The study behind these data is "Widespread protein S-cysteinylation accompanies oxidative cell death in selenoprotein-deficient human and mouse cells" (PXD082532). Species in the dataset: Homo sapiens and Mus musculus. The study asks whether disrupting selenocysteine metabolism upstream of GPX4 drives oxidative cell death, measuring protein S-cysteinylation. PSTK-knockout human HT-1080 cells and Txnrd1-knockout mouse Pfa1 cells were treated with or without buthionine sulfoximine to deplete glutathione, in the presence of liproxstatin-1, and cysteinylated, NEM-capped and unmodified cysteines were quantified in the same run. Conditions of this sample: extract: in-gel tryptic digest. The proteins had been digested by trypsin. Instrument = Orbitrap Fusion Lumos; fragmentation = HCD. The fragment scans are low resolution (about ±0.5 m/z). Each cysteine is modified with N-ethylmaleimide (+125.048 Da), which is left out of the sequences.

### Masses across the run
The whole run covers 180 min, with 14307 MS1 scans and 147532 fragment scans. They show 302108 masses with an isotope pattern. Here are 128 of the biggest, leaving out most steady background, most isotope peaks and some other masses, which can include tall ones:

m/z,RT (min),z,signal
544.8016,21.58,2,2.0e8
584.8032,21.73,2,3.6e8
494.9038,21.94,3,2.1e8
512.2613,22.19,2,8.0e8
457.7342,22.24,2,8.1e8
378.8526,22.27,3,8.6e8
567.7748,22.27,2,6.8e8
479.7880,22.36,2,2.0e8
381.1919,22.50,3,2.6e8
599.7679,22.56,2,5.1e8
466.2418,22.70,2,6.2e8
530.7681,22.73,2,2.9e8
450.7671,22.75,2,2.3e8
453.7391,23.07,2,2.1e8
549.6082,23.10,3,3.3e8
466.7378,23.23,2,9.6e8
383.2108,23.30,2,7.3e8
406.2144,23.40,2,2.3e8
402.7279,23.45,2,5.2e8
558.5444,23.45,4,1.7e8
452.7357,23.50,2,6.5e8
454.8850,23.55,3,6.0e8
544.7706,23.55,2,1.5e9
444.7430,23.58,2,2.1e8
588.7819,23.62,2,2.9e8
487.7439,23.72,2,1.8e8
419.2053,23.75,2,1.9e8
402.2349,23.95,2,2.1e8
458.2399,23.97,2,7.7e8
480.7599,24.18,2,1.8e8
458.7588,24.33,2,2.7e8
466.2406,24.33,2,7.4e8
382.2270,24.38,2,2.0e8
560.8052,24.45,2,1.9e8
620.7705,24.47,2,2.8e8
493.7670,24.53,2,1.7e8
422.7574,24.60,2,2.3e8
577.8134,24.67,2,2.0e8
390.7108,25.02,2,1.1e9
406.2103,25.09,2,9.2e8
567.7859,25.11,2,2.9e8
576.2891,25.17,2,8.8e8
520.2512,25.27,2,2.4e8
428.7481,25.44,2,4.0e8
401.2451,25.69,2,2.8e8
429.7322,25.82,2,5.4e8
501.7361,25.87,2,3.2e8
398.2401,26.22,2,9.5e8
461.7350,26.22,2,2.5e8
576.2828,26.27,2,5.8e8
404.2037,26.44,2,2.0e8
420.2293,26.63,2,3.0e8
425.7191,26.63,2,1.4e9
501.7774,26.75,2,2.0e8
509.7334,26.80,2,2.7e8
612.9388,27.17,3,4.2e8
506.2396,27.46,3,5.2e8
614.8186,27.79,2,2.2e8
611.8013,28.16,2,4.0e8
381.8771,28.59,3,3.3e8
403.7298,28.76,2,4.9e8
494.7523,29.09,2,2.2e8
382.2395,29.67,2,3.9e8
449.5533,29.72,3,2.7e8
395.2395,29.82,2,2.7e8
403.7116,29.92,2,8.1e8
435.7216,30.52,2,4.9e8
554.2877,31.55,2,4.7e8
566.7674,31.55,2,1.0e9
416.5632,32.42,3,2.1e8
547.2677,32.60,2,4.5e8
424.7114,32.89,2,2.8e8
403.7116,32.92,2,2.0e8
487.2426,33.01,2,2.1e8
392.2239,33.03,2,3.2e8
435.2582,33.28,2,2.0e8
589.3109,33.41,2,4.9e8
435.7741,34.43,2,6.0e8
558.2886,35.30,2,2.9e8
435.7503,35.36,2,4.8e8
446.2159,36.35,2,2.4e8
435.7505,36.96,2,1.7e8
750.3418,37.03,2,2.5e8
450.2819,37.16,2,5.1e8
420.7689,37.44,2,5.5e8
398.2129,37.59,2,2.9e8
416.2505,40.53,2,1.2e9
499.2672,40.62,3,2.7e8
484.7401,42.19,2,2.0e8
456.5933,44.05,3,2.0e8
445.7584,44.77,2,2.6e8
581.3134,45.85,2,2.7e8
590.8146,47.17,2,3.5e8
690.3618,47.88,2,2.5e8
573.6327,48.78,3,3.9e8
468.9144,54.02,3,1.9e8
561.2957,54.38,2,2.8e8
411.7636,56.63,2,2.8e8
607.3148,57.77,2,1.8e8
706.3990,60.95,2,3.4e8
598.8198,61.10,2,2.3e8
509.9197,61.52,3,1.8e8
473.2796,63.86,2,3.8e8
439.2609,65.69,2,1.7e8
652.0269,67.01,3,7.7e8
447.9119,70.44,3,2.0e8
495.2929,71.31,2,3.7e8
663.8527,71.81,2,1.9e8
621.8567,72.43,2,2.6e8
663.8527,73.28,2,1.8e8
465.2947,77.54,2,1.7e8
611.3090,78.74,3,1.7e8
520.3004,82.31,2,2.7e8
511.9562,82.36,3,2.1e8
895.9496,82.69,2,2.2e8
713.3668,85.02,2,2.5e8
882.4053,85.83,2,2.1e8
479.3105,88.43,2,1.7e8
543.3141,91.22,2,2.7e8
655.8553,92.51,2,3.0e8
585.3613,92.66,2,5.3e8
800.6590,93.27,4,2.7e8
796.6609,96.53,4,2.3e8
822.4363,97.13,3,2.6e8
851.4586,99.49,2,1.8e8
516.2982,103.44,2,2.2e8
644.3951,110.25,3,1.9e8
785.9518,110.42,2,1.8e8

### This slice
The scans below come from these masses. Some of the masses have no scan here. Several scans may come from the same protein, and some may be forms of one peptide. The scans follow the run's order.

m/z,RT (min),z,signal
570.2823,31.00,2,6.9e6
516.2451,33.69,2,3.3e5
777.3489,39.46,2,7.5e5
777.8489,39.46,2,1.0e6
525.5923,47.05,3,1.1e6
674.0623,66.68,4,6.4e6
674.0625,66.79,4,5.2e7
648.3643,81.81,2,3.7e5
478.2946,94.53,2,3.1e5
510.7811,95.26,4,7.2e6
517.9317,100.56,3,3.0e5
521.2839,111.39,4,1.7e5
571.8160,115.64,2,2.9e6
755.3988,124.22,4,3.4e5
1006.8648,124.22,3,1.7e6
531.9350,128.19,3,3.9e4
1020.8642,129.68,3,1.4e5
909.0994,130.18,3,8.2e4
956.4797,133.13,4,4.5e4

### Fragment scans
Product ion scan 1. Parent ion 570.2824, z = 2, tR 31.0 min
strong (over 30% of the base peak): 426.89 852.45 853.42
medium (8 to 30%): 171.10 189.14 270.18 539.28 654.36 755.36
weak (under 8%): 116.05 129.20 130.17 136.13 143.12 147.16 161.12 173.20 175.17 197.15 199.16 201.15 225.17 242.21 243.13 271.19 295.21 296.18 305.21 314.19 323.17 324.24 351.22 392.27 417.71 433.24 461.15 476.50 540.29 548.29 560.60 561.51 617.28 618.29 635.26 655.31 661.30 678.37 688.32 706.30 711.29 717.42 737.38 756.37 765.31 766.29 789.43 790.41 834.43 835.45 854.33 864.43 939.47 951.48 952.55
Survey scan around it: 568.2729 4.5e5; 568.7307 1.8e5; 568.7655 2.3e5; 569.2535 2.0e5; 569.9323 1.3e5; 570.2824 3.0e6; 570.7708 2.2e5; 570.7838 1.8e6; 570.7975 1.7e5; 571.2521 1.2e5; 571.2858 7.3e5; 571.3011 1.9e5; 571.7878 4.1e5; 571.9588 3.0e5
ID: STVPTDFSSAK, near certain
Source protein: Leukocyte surface antigen CD47 (CD47, Q08722, Homo sapiens)
Explained peaks: 852.45 (y8) | 426.89 (y8(2+)) | 853.42 (y8 13C) | 270.18 (b3-H2O) | 171.10 (b2-H2O) | 755.36 (y7) | 189.14 (b2) | 654.36 (y6) | 539.28 (y5) | 951.48 (y9) | 756.37 (y7 13C) | 161.12 (a2) | 834.43 (y8-H2O) | 392.27 (y4) | 952.55 (y9 13C) | 655.31 (y6 13C) | 129.20 (y1-H2O) | 147.16 (y1) | 201.15 (y2-NH3) | 305.21 (y3) | 540.29 (y5 13C)

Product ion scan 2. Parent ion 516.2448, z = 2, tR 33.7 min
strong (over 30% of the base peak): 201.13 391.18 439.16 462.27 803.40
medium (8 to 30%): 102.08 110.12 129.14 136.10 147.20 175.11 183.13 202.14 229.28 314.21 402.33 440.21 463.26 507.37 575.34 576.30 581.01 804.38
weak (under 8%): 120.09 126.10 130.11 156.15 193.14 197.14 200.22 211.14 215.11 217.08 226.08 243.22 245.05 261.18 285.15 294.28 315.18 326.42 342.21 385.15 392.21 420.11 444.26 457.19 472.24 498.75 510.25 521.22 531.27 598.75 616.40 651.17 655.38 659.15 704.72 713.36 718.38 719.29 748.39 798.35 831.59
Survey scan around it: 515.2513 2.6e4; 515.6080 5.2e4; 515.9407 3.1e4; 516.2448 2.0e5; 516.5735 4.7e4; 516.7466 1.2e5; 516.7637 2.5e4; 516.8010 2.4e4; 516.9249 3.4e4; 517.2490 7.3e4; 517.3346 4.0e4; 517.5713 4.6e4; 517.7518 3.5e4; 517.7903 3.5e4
ID: EVCLASER, near certain
Source protein: DNA mismatch repair protein Msh6 (MSH6, P52701, Homo sapiens)
Explained peaks: 201.13 (a2) | 462.27 (y4) | 803.40 (y6) | 391.18 (y3) | 439.16 (b3-H2O) | 575.34 (y5) | 804.38 (y6 13C) | 463.26 (y4 13C) | 175.11 (y1) | 440.21 (b3-H2O 13C) | 507.37 (precursor-H2O(2+)) | 402.33 (y6(2+)) | 229.28 (b2) | 576.30 (y5 13C) | 102.08 (a1) | 392.21 (y3 13C) | 211.14 (b2-H2O) | 457.19 (b3) | 444.26 (y4-H2O)

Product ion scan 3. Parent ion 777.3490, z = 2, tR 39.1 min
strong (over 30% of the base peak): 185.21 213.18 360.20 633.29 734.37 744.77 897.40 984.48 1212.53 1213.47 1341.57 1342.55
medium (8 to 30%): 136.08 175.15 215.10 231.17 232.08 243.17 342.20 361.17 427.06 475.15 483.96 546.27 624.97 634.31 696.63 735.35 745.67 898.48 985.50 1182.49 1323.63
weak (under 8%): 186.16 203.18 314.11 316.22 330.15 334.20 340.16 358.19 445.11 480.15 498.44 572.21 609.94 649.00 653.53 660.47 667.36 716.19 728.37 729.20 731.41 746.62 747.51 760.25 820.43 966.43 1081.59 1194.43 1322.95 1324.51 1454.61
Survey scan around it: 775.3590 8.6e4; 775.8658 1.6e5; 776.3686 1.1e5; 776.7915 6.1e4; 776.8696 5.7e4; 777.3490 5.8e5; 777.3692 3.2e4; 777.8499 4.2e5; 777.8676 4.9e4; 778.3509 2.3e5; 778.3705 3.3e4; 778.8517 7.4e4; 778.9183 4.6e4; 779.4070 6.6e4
ID: VIECSYTSADGQR, near certain
Source protein: 7-dehydrocholesterol reductase (DHCR7, Q9UBM7, Homo sapiens)
Explained peaks: 185.21 (a2) | 1341.57 (y11) | 734.37 (y7) | 1212.53 (y10) | 984.48 (y9) | 1342.55 (y11 13C) | 213.18 (b2) | 360.20 (y3) | 633.29 (y6) | 1213.47 (y10 13C) | 897.40 (y8) | 985.50 (y9 13C) | 342.20 (b3) | 546.27 (y5) | 898.48 (y8 13C) | 1323.63 (y11-H2O) | 136.08 (imm(Y)) | 483.96 (y9-H2O(2+)) | 361.17 (y3 13C) | 735.35 (y7 13C) | 475.15 (y4) | 634.31 (y6 13C) | 175.15 (y1) | 1454.61 (y12) | 966.43 (y9-H2O) | 820.43 (b6) | 314.11 (a3)

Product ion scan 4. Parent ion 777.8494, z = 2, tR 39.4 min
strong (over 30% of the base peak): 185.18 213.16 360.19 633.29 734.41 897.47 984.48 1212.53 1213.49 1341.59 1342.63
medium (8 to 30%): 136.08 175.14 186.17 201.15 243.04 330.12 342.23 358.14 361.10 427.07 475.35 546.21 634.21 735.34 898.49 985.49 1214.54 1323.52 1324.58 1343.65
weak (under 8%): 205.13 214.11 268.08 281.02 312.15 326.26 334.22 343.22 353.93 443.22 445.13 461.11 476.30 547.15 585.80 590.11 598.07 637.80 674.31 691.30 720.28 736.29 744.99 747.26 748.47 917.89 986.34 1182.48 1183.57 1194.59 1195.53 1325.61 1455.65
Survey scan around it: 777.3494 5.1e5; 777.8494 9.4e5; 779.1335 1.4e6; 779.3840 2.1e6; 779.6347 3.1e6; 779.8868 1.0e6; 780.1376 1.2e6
ID: VIECSYTSADGQR with an M+1 precursor, near certain
Source protein: 7-dehydrocholesterol reductase (DHCR7, Q9UBM7, Homo sapiens)
Explained peaks: 185.18 (a2) | 734.41 (y7) | 984.48 (y9) | 1341.59 (y11) | 1212.53 (y10) | 360.19 (y3) | 213.16 (b2) | 897.47 (y8) | 1213.49 (y10 13C) | 633.29 (y6) | 1342.63 (y11 13C) | 985.49 (y9 13C) | 342.23 (b3) | 735.34 (y7 13C) | 175.14 (y1) | 634.21 (y6 13C) | 546.21 (y5) | 475.35 (y4) | 1323.52 (y11-H2O) | 136.08 (imm(Y)) | 898.49 (y8 13C) | 361.10 (y3 13C) | 547.15 (y5 13C) | 1195.53 (y10-NH3)

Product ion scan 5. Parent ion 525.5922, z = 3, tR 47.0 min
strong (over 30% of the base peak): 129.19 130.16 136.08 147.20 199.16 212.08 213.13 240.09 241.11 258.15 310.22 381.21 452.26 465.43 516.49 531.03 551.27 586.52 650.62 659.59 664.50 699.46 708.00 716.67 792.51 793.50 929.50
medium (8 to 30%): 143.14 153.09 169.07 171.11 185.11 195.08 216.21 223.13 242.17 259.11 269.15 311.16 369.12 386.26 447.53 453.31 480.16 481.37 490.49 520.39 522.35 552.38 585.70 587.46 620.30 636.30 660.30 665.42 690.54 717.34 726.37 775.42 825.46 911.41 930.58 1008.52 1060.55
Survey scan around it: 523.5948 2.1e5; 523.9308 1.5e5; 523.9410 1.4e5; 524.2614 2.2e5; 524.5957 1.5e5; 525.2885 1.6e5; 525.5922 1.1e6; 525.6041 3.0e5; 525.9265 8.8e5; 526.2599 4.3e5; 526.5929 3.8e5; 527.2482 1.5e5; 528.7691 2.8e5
ID: (ac)-TNEQMHQLVAAYK, likely
Source protein: Annexin A6 (ANXA6, P08133, Homo sapiens), if the peptide is right
Explained peaks: 147.20 (y1) | 310.22 (y2) | 129.19 (y1-H2O) | 136.08 (imm(Y)) | 659.59 (y11(2+)) | 452.26 (y4) | 664.50 (y6) | 716.67 (y12(2+)) | 531.03 (y9(2+)) | 465.43 (y8(2+)) | 792.51 (y7) | 551.27 (y5) | 241.11 (b2-NH3) | 381.21 (y3) | 929.50 (y8) | 258.15 (b2) | 793.50 (y7 13C) | 453.31 (y4 13C) | 665.42 (y6 13C) | 930.58 (y8 13C) | 369.12 (b3-H2O) | 1060.55 (y9) | 911.41 (b7)

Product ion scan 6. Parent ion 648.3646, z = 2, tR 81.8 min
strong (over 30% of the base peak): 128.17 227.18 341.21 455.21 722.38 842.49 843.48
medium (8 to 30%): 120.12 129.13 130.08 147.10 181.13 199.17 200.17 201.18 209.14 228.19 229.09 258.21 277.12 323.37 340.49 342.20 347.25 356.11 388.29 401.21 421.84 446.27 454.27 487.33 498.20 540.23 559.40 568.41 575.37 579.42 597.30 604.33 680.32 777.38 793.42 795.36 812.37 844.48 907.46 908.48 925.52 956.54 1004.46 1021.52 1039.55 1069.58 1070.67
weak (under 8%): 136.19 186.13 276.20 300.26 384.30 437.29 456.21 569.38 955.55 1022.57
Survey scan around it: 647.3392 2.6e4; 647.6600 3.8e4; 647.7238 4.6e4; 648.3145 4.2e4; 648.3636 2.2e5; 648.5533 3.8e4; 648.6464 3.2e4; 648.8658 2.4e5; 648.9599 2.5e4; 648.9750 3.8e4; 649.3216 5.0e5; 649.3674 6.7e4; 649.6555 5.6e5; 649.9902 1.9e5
ID: (ac)-LANLPEEVIQK, likely
Source protein: DNA mismatch repair protein Msh6 (MSH6, P52701, Homo sapiens), if the peptide is right
Explained peaks: 842.49 (y7) | 341.21 (b3) | 843.48 (y7 13C) | 227.18 (b2) | 128.17 (a1) | 209.14 (b2-H2O) | 199.17 (a2) | 1069.58 (y9) | 680.32 (b6) | 1021.52 (b9) | 421.84 (y7(2+)) | 147.10 (y1) | 388.29 (y3) | 1070.67 (y9 13C) | 454.27 (b4) | 487.33 (y4) | 1004.46 (b9-NH3) | 437.29 (b4-NH3) | 1022.57 (b9 13C) | 955.55 (y8)

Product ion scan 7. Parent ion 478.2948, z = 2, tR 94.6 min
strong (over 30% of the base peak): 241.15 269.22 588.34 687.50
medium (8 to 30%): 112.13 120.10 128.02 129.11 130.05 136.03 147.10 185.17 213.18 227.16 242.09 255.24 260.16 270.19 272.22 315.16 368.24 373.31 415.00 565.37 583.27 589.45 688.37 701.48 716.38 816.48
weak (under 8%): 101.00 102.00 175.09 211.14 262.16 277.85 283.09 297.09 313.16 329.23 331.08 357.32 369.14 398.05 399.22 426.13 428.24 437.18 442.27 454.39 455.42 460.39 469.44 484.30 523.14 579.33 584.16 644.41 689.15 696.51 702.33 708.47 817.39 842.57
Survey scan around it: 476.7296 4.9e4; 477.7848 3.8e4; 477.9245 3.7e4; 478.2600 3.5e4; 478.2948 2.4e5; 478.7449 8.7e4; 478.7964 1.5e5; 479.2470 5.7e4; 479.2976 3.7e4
ID: (+26)-IEVSQLLK, toss-up; else (+26)-LEVSQILK, toss-up
Source protein: Leukocyte surface antigen CD47 (CD47, Q08722, Homo sapiens) (or a close relative)
Explained peaks (first sequence): 241.15 (a2) | 269.22 (b2) | 687.50 (y6) | 588.34 (y5) | 688.37 (y6 13C) | 147.10 (y1) | 260.16 (y2) | 112.13 (a1) | 368.24 (b3) | 583.27 (b5) | 373.31 (y3) | 816.48 (y7) | 589.45 (y5 13C) | 565.37 (b5-H2O) | 437.18 (b4-H2O) | 696.51 (b6) | 469.44 (precursor-H2O(2+)) | 584.16 (b5 13C) | 817.39 (y7 13C) | 484.30 (y4-NH3)

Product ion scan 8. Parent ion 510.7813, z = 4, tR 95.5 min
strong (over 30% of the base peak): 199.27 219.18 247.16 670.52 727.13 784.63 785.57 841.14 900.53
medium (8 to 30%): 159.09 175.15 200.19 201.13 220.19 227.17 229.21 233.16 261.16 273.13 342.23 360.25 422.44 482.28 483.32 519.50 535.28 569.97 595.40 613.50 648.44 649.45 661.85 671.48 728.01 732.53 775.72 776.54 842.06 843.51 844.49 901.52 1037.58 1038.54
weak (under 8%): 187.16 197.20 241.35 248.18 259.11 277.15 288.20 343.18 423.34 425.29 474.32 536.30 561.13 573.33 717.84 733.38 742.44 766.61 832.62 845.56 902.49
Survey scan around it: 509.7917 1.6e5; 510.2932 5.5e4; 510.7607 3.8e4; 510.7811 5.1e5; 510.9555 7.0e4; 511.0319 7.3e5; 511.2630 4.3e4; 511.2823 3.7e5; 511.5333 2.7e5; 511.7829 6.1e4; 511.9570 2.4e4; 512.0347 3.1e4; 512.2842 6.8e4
ID: VFLIDLNSTHGTFLGHIR, near certain
Source protein: Nuclear inhibitor of protein phosphatase 1 (PPP1R8, Q12972, Homo sapiens)
Explained peaks: 784.63 (y14(2+)) | 219.18 (a2) | 670.52 (y12(2+)) | 247.16 (b2) | 841.14 (y15(2+)) | 727.13 (y13(2+)) | 900.53 (y8) | 519.50 (y9(2+)) | 613.50 (y11(2+)) | 482.28 (y4) | 1037.58 (y9) | 229.21 (b2-H2O) | 901.52 (y8 13C) | 422.44 (y7(2+)) | 569.97 (y10(2+)) | 595.40 (y5) | 1038.54 (y9 13C) | 175.15 (y1) | 843.51 (y7) | 342.23 (b3-H2O) | 360.25 (b3) | 742.44 (y6) | 288.20 (y2) | 425.29 (y3)

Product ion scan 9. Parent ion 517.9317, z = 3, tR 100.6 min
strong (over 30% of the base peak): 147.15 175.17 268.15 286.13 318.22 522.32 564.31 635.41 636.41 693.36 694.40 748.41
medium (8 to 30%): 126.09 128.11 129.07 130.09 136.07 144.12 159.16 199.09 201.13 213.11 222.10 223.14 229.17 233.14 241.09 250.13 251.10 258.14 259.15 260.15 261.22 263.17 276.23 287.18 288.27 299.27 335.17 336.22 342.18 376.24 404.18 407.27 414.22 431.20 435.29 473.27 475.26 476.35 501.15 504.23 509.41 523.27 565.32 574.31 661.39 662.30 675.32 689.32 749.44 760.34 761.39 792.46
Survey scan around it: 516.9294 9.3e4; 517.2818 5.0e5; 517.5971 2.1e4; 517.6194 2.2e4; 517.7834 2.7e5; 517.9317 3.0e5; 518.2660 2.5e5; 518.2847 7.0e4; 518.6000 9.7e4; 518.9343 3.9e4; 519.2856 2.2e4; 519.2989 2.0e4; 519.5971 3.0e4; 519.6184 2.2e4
ID: FQQAVDAVEEFLR, near certain
Source protein: Cytokine-like nuclear factor N-PAC (GLYR1, Q49A26, Homo sapiens)
Explained peaks: 693.36 (y5) | 564.31 (y4) | 175.17 (y1) | 694.40 (y5 13C) | 689.32 (b6 or b12(2+)) | 435.29 (y3) | 475.26 (b4) | 376.24 (a3) | 565.32 (y4 13C) | 675.32 (y5-H2O) | 792.46 (y6) | 288.27 (y2) | 276.23 (b2) | 404.18 (b3) | 760.34 (b7) | 259.15 (b2-NH3) | 574.31 (b5) | 258.14 (b2-H2O)

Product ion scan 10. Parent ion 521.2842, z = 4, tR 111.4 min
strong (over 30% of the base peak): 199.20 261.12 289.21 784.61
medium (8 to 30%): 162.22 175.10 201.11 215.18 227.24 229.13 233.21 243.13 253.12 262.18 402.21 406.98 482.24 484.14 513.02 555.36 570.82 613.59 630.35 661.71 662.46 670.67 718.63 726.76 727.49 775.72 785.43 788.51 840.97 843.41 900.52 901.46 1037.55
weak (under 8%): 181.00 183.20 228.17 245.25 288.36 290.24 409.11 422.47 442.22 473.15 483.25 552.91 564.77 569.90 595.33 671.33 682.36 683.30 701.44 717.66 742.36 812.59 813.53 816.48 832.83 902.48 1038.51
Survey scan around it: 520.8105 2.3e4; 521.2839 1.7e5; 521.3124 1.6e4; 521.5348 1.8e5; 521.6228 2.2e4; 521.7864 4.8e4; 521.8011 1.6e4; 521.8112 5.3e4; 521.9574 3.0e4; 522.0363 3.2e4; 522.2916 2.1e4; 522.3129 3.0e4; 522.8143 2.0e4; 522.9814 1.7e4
Relative to scan 8, the neutral mass is about 42.01 Da heavier. Recurring here: scan 8's y7(2+), y8, y9, y10(2+), y11(2+), y13(2+), y14(2+) and y15(2+). Moved by the same mass: that scan's b2 to 289.21, b3 to 402.21.
ID: (ac)-VFLIDLNSTHGTFLGHIR, likely
Source protein: Nuclear inhibitor of protein phosphatase 1 (PPP1R8, Q12972, Homo sapiens), if the peptide is right
Explained peaks: 784.61 (y14(2+)) | 261.12 (a2) | 289.21 (b2) | 900.52 (y8) | 482.24 (y4) | 670.67 (y12(2+) or b12(2+)) | 613.59 (y11(2+)) | 901.46 (y8 13C) | 1037.55 (y9) | 726.76 (y13(2+)) | 840.97 (y15(2+)) | 175.10 (y1) | 630.35 (b5) | 402.21 (b3) | 843.41 (y7) | 483.25 (y4 13C) | 422.47 (y7(2+)) | 595.33 (y5) | 1038.51 (y9 13C) | 742.36 (y6) | 569.90 (y10(2+))

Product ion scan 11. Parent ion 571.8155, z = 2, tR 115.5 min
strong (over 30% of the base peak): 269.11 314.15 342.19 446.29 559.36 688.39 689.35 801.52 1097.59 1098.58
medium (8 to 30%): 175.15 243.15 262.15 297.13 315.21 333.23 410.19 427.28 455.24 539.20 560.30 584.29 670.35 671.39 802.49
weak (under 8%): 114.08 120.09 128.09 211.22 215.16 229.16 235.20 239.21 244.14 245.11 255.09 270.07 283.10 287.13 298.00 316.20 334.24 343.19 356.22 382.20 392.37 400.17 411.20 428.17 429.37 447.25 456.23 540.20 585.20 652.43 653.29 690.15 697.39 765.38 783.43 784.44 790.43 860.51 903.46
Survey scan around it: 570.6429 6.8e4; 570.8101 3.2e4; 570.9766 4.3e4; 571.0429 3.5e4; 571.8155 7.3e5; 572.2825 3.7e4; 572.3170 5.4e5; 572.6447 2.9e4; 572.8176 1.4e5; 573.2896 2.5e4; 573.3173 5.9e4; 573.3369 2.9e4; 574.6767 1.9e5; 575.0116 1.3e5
ID: CLIEILASR, near certain
Source protein: Annexin A6 (ANXA6, P08133, Homo sapiens) (or a close relative)
Explained peaks: 688.39 (y6) | 801.52 (y7) | 446.29 (y4) | 559.36 (y5) | 342.19 (b2) | 314.15 (a2) | 689.35 (y6 13C) | 333.23 (y3) | 670.35 (y6-H2O) | 455.24 (b3) | 802.49 (y7 13C) | 560.30 (y5 13C) | 427.28 (a3) | 584.29 (b4) | 262.15 (y2) | 175.15 (y1) | 447.25 (y4 13C) | 456.23 (b3 13C) | 783.43 (y7-H2O) | 245.11 (y2-NH3) | 585.20 (b4 13C) | 697.39 (b5)

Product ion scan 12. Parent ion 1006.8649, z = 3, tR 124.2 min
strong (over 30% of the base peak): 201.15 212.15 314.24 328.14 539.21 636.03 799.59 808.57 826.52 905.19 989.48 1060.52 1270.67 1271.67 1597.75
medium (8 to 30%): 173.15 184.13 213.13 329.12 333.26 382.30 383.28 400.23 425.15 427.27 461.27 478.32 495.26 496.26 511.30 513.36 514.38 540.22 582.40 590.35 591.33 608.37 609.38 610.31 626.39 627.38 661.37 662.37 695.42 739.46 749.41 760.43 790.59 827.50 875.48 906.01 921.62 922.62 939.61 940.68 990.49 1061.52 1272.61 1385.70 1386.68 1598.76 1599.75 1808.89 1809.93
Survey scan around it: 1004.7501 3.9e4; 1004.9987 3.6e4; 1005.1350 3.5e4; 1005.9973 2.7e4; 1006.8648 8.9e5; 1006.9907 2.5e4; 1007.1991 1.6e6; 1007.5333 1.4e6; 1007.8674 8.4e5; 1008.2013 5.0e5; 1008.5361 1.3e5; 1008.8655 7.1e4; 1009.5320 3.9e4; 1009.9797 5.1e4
ID: TVLLSIQALLSAPNPDDPLANDVAEQWK, near certain
Source protein: Ubiquitin-conjugating enzyme E2 N (UBE2N, P61088, Homo sapiens)
Explained peaks: 1270.67 (y11) | 905.19 (y16(2+)) | 1271.67 (y11 13C) | 799.59 (y14(2+)) | 1060.52 (y9) | 314.24 (b3) | 989.48 (y8) | 808.57 (b16-H2O(2+) or b8-H2O) | 1597.75 (y14) | 826.52 (b8) | 636.03 (y11(2+)) | 201.15 (b2) | 1598.76 (y14 13C) | 496.26 (b5-H2O) | 940.68 (y17(2+)) | 661.37 (y5) | 939.61 (b9) | 1385.70 (y12) | 1061.52 (y9 13C) | 173.15 (a2) | 990.49 (y8 13C) | 921.62 (b9-H2O) | 333.26 (y2) | 609.38 (b6-H2O) | 827.50 (b8 13C) | 495.26 (y8(2+)) | 875.48 (y7) | 760.43 (y6) | 1808.89 (y16) | 590.35 (y4) | 461.27 (y3) | 427.27 (b4) | 790.59 (y14-H2O(2+)) | 662.37 (y5 13C) | 1809.93 (y16 13C) | 1386.68 (y12 13C)

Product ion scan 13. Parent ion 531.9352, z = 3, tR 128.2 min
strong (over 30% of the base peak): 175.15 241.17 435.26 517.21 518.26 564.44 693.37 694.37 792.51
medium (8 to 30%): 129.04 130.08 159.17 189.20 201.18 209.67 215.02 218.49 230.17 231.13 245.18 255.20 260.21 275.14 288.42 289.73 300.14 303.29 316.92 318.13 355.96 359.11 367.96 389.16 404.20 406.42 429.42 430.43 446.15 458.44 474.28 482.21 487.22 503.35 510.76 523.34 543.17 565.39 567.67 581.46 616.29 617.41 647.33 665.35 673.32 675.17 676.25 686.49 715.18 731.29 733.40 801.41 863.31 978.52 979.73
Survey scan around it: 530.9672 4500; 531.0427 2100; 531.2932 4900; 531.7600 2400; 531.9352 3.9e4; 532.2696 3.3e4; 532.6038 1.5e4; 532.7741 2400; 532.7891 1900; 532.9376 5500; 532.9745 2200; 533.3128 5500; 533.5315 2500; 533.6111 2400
Against scan 9, this peptide measures about 42.01 Da heavier. Shared peaks include that scan's y1, y3, y4, y5 and y6. Moved by the same mass: that scan's b2 to 318.13, b3 to 446.15, b4 to 517.21, b5 to 616.29.
ID: (ac)-FQQAVDAVEEFLR, very likely
Source protein: Cytokine-like nuclear factor N-PAC (GLYR1, Q49A26, Homo sapiens)
Explained peaks: 693.37 (y5) | 564.44 (y4) | 517.21 (b4) | 175.15 (y1) | 694.37 (y5 13C) | 435.26 (y3) | 792.51 (y6) | 446.15 (b3) | 318.13 (b2) | 731.29 (b6) | 616.29 (b5) | 300.14 (b2-H2O) | 978.52 (y8) | 565.39 (y4 13C)

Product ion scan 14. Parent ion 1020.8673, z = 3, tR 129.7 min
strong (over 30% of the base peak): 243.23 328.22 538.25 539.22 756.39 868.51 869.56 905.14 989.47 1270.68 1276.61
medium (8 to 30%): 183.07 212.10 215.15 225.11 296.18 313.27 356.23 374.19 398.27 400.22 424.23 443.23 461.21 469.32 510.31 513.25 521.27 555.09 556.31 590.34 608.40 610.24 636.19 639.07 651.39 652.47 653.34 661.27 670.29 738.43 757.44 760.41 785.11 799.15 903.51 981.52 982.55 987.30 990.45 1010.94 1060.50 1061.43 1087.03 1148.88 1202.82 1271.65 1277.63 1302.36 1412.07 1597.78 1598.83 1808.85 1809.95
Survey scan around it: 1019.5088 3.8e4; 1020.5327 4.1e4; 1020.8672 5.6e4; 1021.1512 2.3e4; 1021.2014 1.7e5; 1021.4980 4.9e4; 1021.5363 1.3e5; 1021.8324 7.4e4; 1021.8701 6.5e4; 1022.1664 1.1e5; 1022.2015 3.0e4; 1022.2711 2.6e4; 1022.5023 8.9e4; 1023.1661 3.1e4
Against scan 12, this peptide measures about 42.01 Da heavier. Shared peaks include that scan's y5, y6, y8, y9, y11, y14, y16 and y16(2+). Moved by the same mass: that scan's b2 to 243.23, b3 to 356.23, b4 to 469.32, b8 to 868.51, b9 to 981.52.
ID: (ac)-TVLLSIQALLSAPNPDDPLANDVAEQWK, very likely
Source protein: Ubiquitin-conjugating enzyme E2 N (UBE2N, P61088, Homo sapiens)
Explained peaks: 868.51 (b8) | 1270.68 (y11) | 243.23 (b2) | 905.14 (y16(2+)) | 538.25 (b5-H2O) | 328.22 (a3) | 869.56 (b8 13C) | 989.47 (y8) | 981.52 (b9) | 1271.65 (y11 13C) | 651.39 (b6-H2O) | 1597.78 (y14) | 356.23 (b3) | 760.41 (y6) | 215.15 (a2) | 1060.50 (y9) | 590.34 (y4) | 1809.95 (y16 13C) | 469.32 (b4) | 1808.85 (y16) | 1598.83 (y14 13C) | 661.27 (y5) | 556.31 (b5) | 1061.43 (y9 13C) | 652.47 (b6-H2O 13C) | 225.11 (b2-H2O) | 990.45 (y8 13C) | 443.23 (y3-H2O) | 461.21 (y3) | 982.55 (b9 13C)

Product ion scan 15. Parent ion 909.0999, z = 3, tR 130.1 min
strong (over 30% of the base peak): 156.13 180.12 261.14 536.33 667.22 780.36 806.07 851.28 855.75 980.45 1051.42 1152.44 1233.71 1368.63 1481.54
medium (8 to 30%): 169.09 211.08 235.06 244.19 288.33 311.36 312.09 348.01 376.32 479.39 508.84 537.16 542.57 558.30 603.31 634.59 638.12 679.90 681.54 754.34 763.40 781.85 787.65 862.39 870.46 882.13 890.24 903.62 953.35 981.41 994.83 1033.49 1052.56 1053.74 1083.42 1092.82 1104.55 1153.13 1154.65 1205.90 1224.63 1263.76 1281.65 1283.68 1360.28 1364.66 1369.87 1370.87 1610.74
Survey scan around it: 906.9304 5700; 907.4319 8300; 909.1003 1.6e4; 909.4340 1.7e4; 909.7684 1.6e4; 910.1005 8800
ID: IM(ox)SGESTFFVELSETASILMHATAH, near certain
Source protein: DNA mismatch repair protein Msh6 (MSH6, P52701, Homo sapiens)
Explained peaks: 980.45 (y9) | 1368.63 (y13) | 1481.54 (y14) | 806.07 (y15(2+)) | 156.13 (y1) | 536.33 (y5) | 780.36 (y7) | 1152.44 (y11) | 855.75 (y16(2+)) | 1051.42 (y10) | 261.14 (b2) | 851.28 (b8-H2O) | 667.22 (y6) | 1052.56 (y10 13C) | 981.41 (y9 13C) | 508.84 (b9(2+)) | 1610.74 (y15) | 348.01 (b3) | 537.16 (y5 13C) | 603.31 (b6-H2O) | 787.65 (b14(2+) or y22-H2O(3+)) | 1033.49 (y10-H2O) | 1281.65 (y12)

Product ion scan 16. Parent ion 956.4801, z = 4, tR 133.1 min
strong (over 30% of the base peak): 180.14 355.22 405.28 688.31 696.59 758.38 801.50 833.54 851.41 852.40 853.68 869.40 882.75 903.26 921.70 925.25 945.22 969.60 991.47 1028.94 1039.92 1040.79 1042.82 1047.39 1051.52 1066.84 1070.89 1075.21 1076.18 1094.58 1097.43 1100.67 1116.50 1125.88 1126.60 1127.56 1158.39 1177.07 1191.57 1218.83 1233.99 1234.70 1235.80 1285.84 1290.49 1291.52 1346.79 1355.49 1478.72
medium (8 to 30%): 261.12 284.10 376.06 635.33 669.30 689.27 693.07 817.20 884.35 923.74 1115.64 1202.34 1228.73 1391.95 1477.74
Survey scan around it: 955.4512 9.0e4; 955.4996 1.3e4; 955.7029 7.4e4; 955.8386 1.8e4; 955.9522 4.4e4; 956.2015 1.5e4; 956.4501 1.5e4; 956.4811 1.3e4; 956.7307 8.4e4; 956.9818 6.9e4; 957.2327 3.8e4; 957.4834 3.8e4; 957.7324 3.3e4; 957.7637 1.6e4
ID: IM(ox)SGESTFFVELSETASILM(ox)HATAHSLVLVDELGR, very likely
Source protein: DNA mismatch repair protein Msh6 (MSH6, P52701, Homo sapiens)
Explained peaks: 1233.99 (y23(2+)) | 688.31 (y6) | 1097.43 (y30(3+) or b10-H2O) | 405.28 (b4) | 1290.49 (y24(2+)) | 1125.88 (y21(2+)) | 1039.92 (y19(2+)) | 801.50 (y7) | 869.40 (b8) | 1075.21 (y20(2+)) | 1100.67 (y10) | 817.20 (y23-H2O(3+) or y23-NH3(3+)) | 1391.95 (y13-H2O) | 1115.64 (b10) | 689.27 (y6 13C) | 261.12 (b2) | 1477.74 (y27(2+))

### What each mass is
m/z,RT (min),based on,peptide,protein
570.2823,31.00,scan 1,STVPTDFSSAK,CD47
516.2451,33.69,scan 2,EVCLASER,MSH6
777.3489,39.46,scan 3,VIECSYTSADGQR,DHCR7
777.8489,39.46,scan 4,VIECSYTSADGQR with an M+1 precursor,DHCR7
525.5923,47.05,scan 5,(ac)-TNEQMHQLVAAYK (uncertain),"ANXA6, if the peptide is right"
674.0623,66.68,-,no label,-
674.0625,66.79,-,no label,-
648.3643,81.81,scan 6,(ac)-LANLPEEVIQK (uncertain),"MSH6, if the peptide is right"
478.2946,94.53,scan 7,(+26)-IEVSQLLK (I or L uncertain),CD47 (or a close relative)
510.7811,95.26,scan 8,VFLIDLNSTHGTFLGHIR,PPP1R8
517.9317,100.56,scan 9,FQQAVDAVEEFLR,GLYR1
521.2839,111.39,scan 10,(ac)-VFLIDLNSTHGTFLGHIR (uncertain),"PPP1R8, if the peptide is right"
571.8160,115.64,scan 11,CLIEILASR,ANXA6 (or a close relative)
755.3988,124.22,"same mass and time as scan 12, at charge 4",TVLLSIQALLSAPNPDDPLANDVAEQWK,UBE2N
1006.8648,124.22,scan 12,TVLLSIQALLSAPNPDDPLANDVAEQWK,UBE2N
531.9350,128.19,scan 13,(ac)-FQQAVDAVEEFLR,GLYR1
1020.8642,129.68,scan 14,(ac)-TVLLSIQALLSAPNPDDPLANDVAEQWK,UBE2N
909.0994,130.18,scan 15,IM(ox)SGESTFFVELSETASILMHATAH,MSH6
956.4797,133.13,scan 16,IM(ox)SGESTFFVELSETASILM(ox)HATAHSLVLVDELGR,MSH6

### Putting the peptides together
- Scans 1 and 7: 2 peptides of Leukocyte surface antigen CD47 (CD47, Q08722, Homo sapiens). These scans cover residues 75-93 of its 323 residues. 1 of the peptides could also come from a close relative.
- Scans 2, 15 and 16: 3 peptides of DNA mismatch repair protein Msh6 (MSH6, P52701, Homo sapiens). These scans cover residues 1183-1217 and 1335-1342 of its 1360 residues. Scan 6 may belong here too.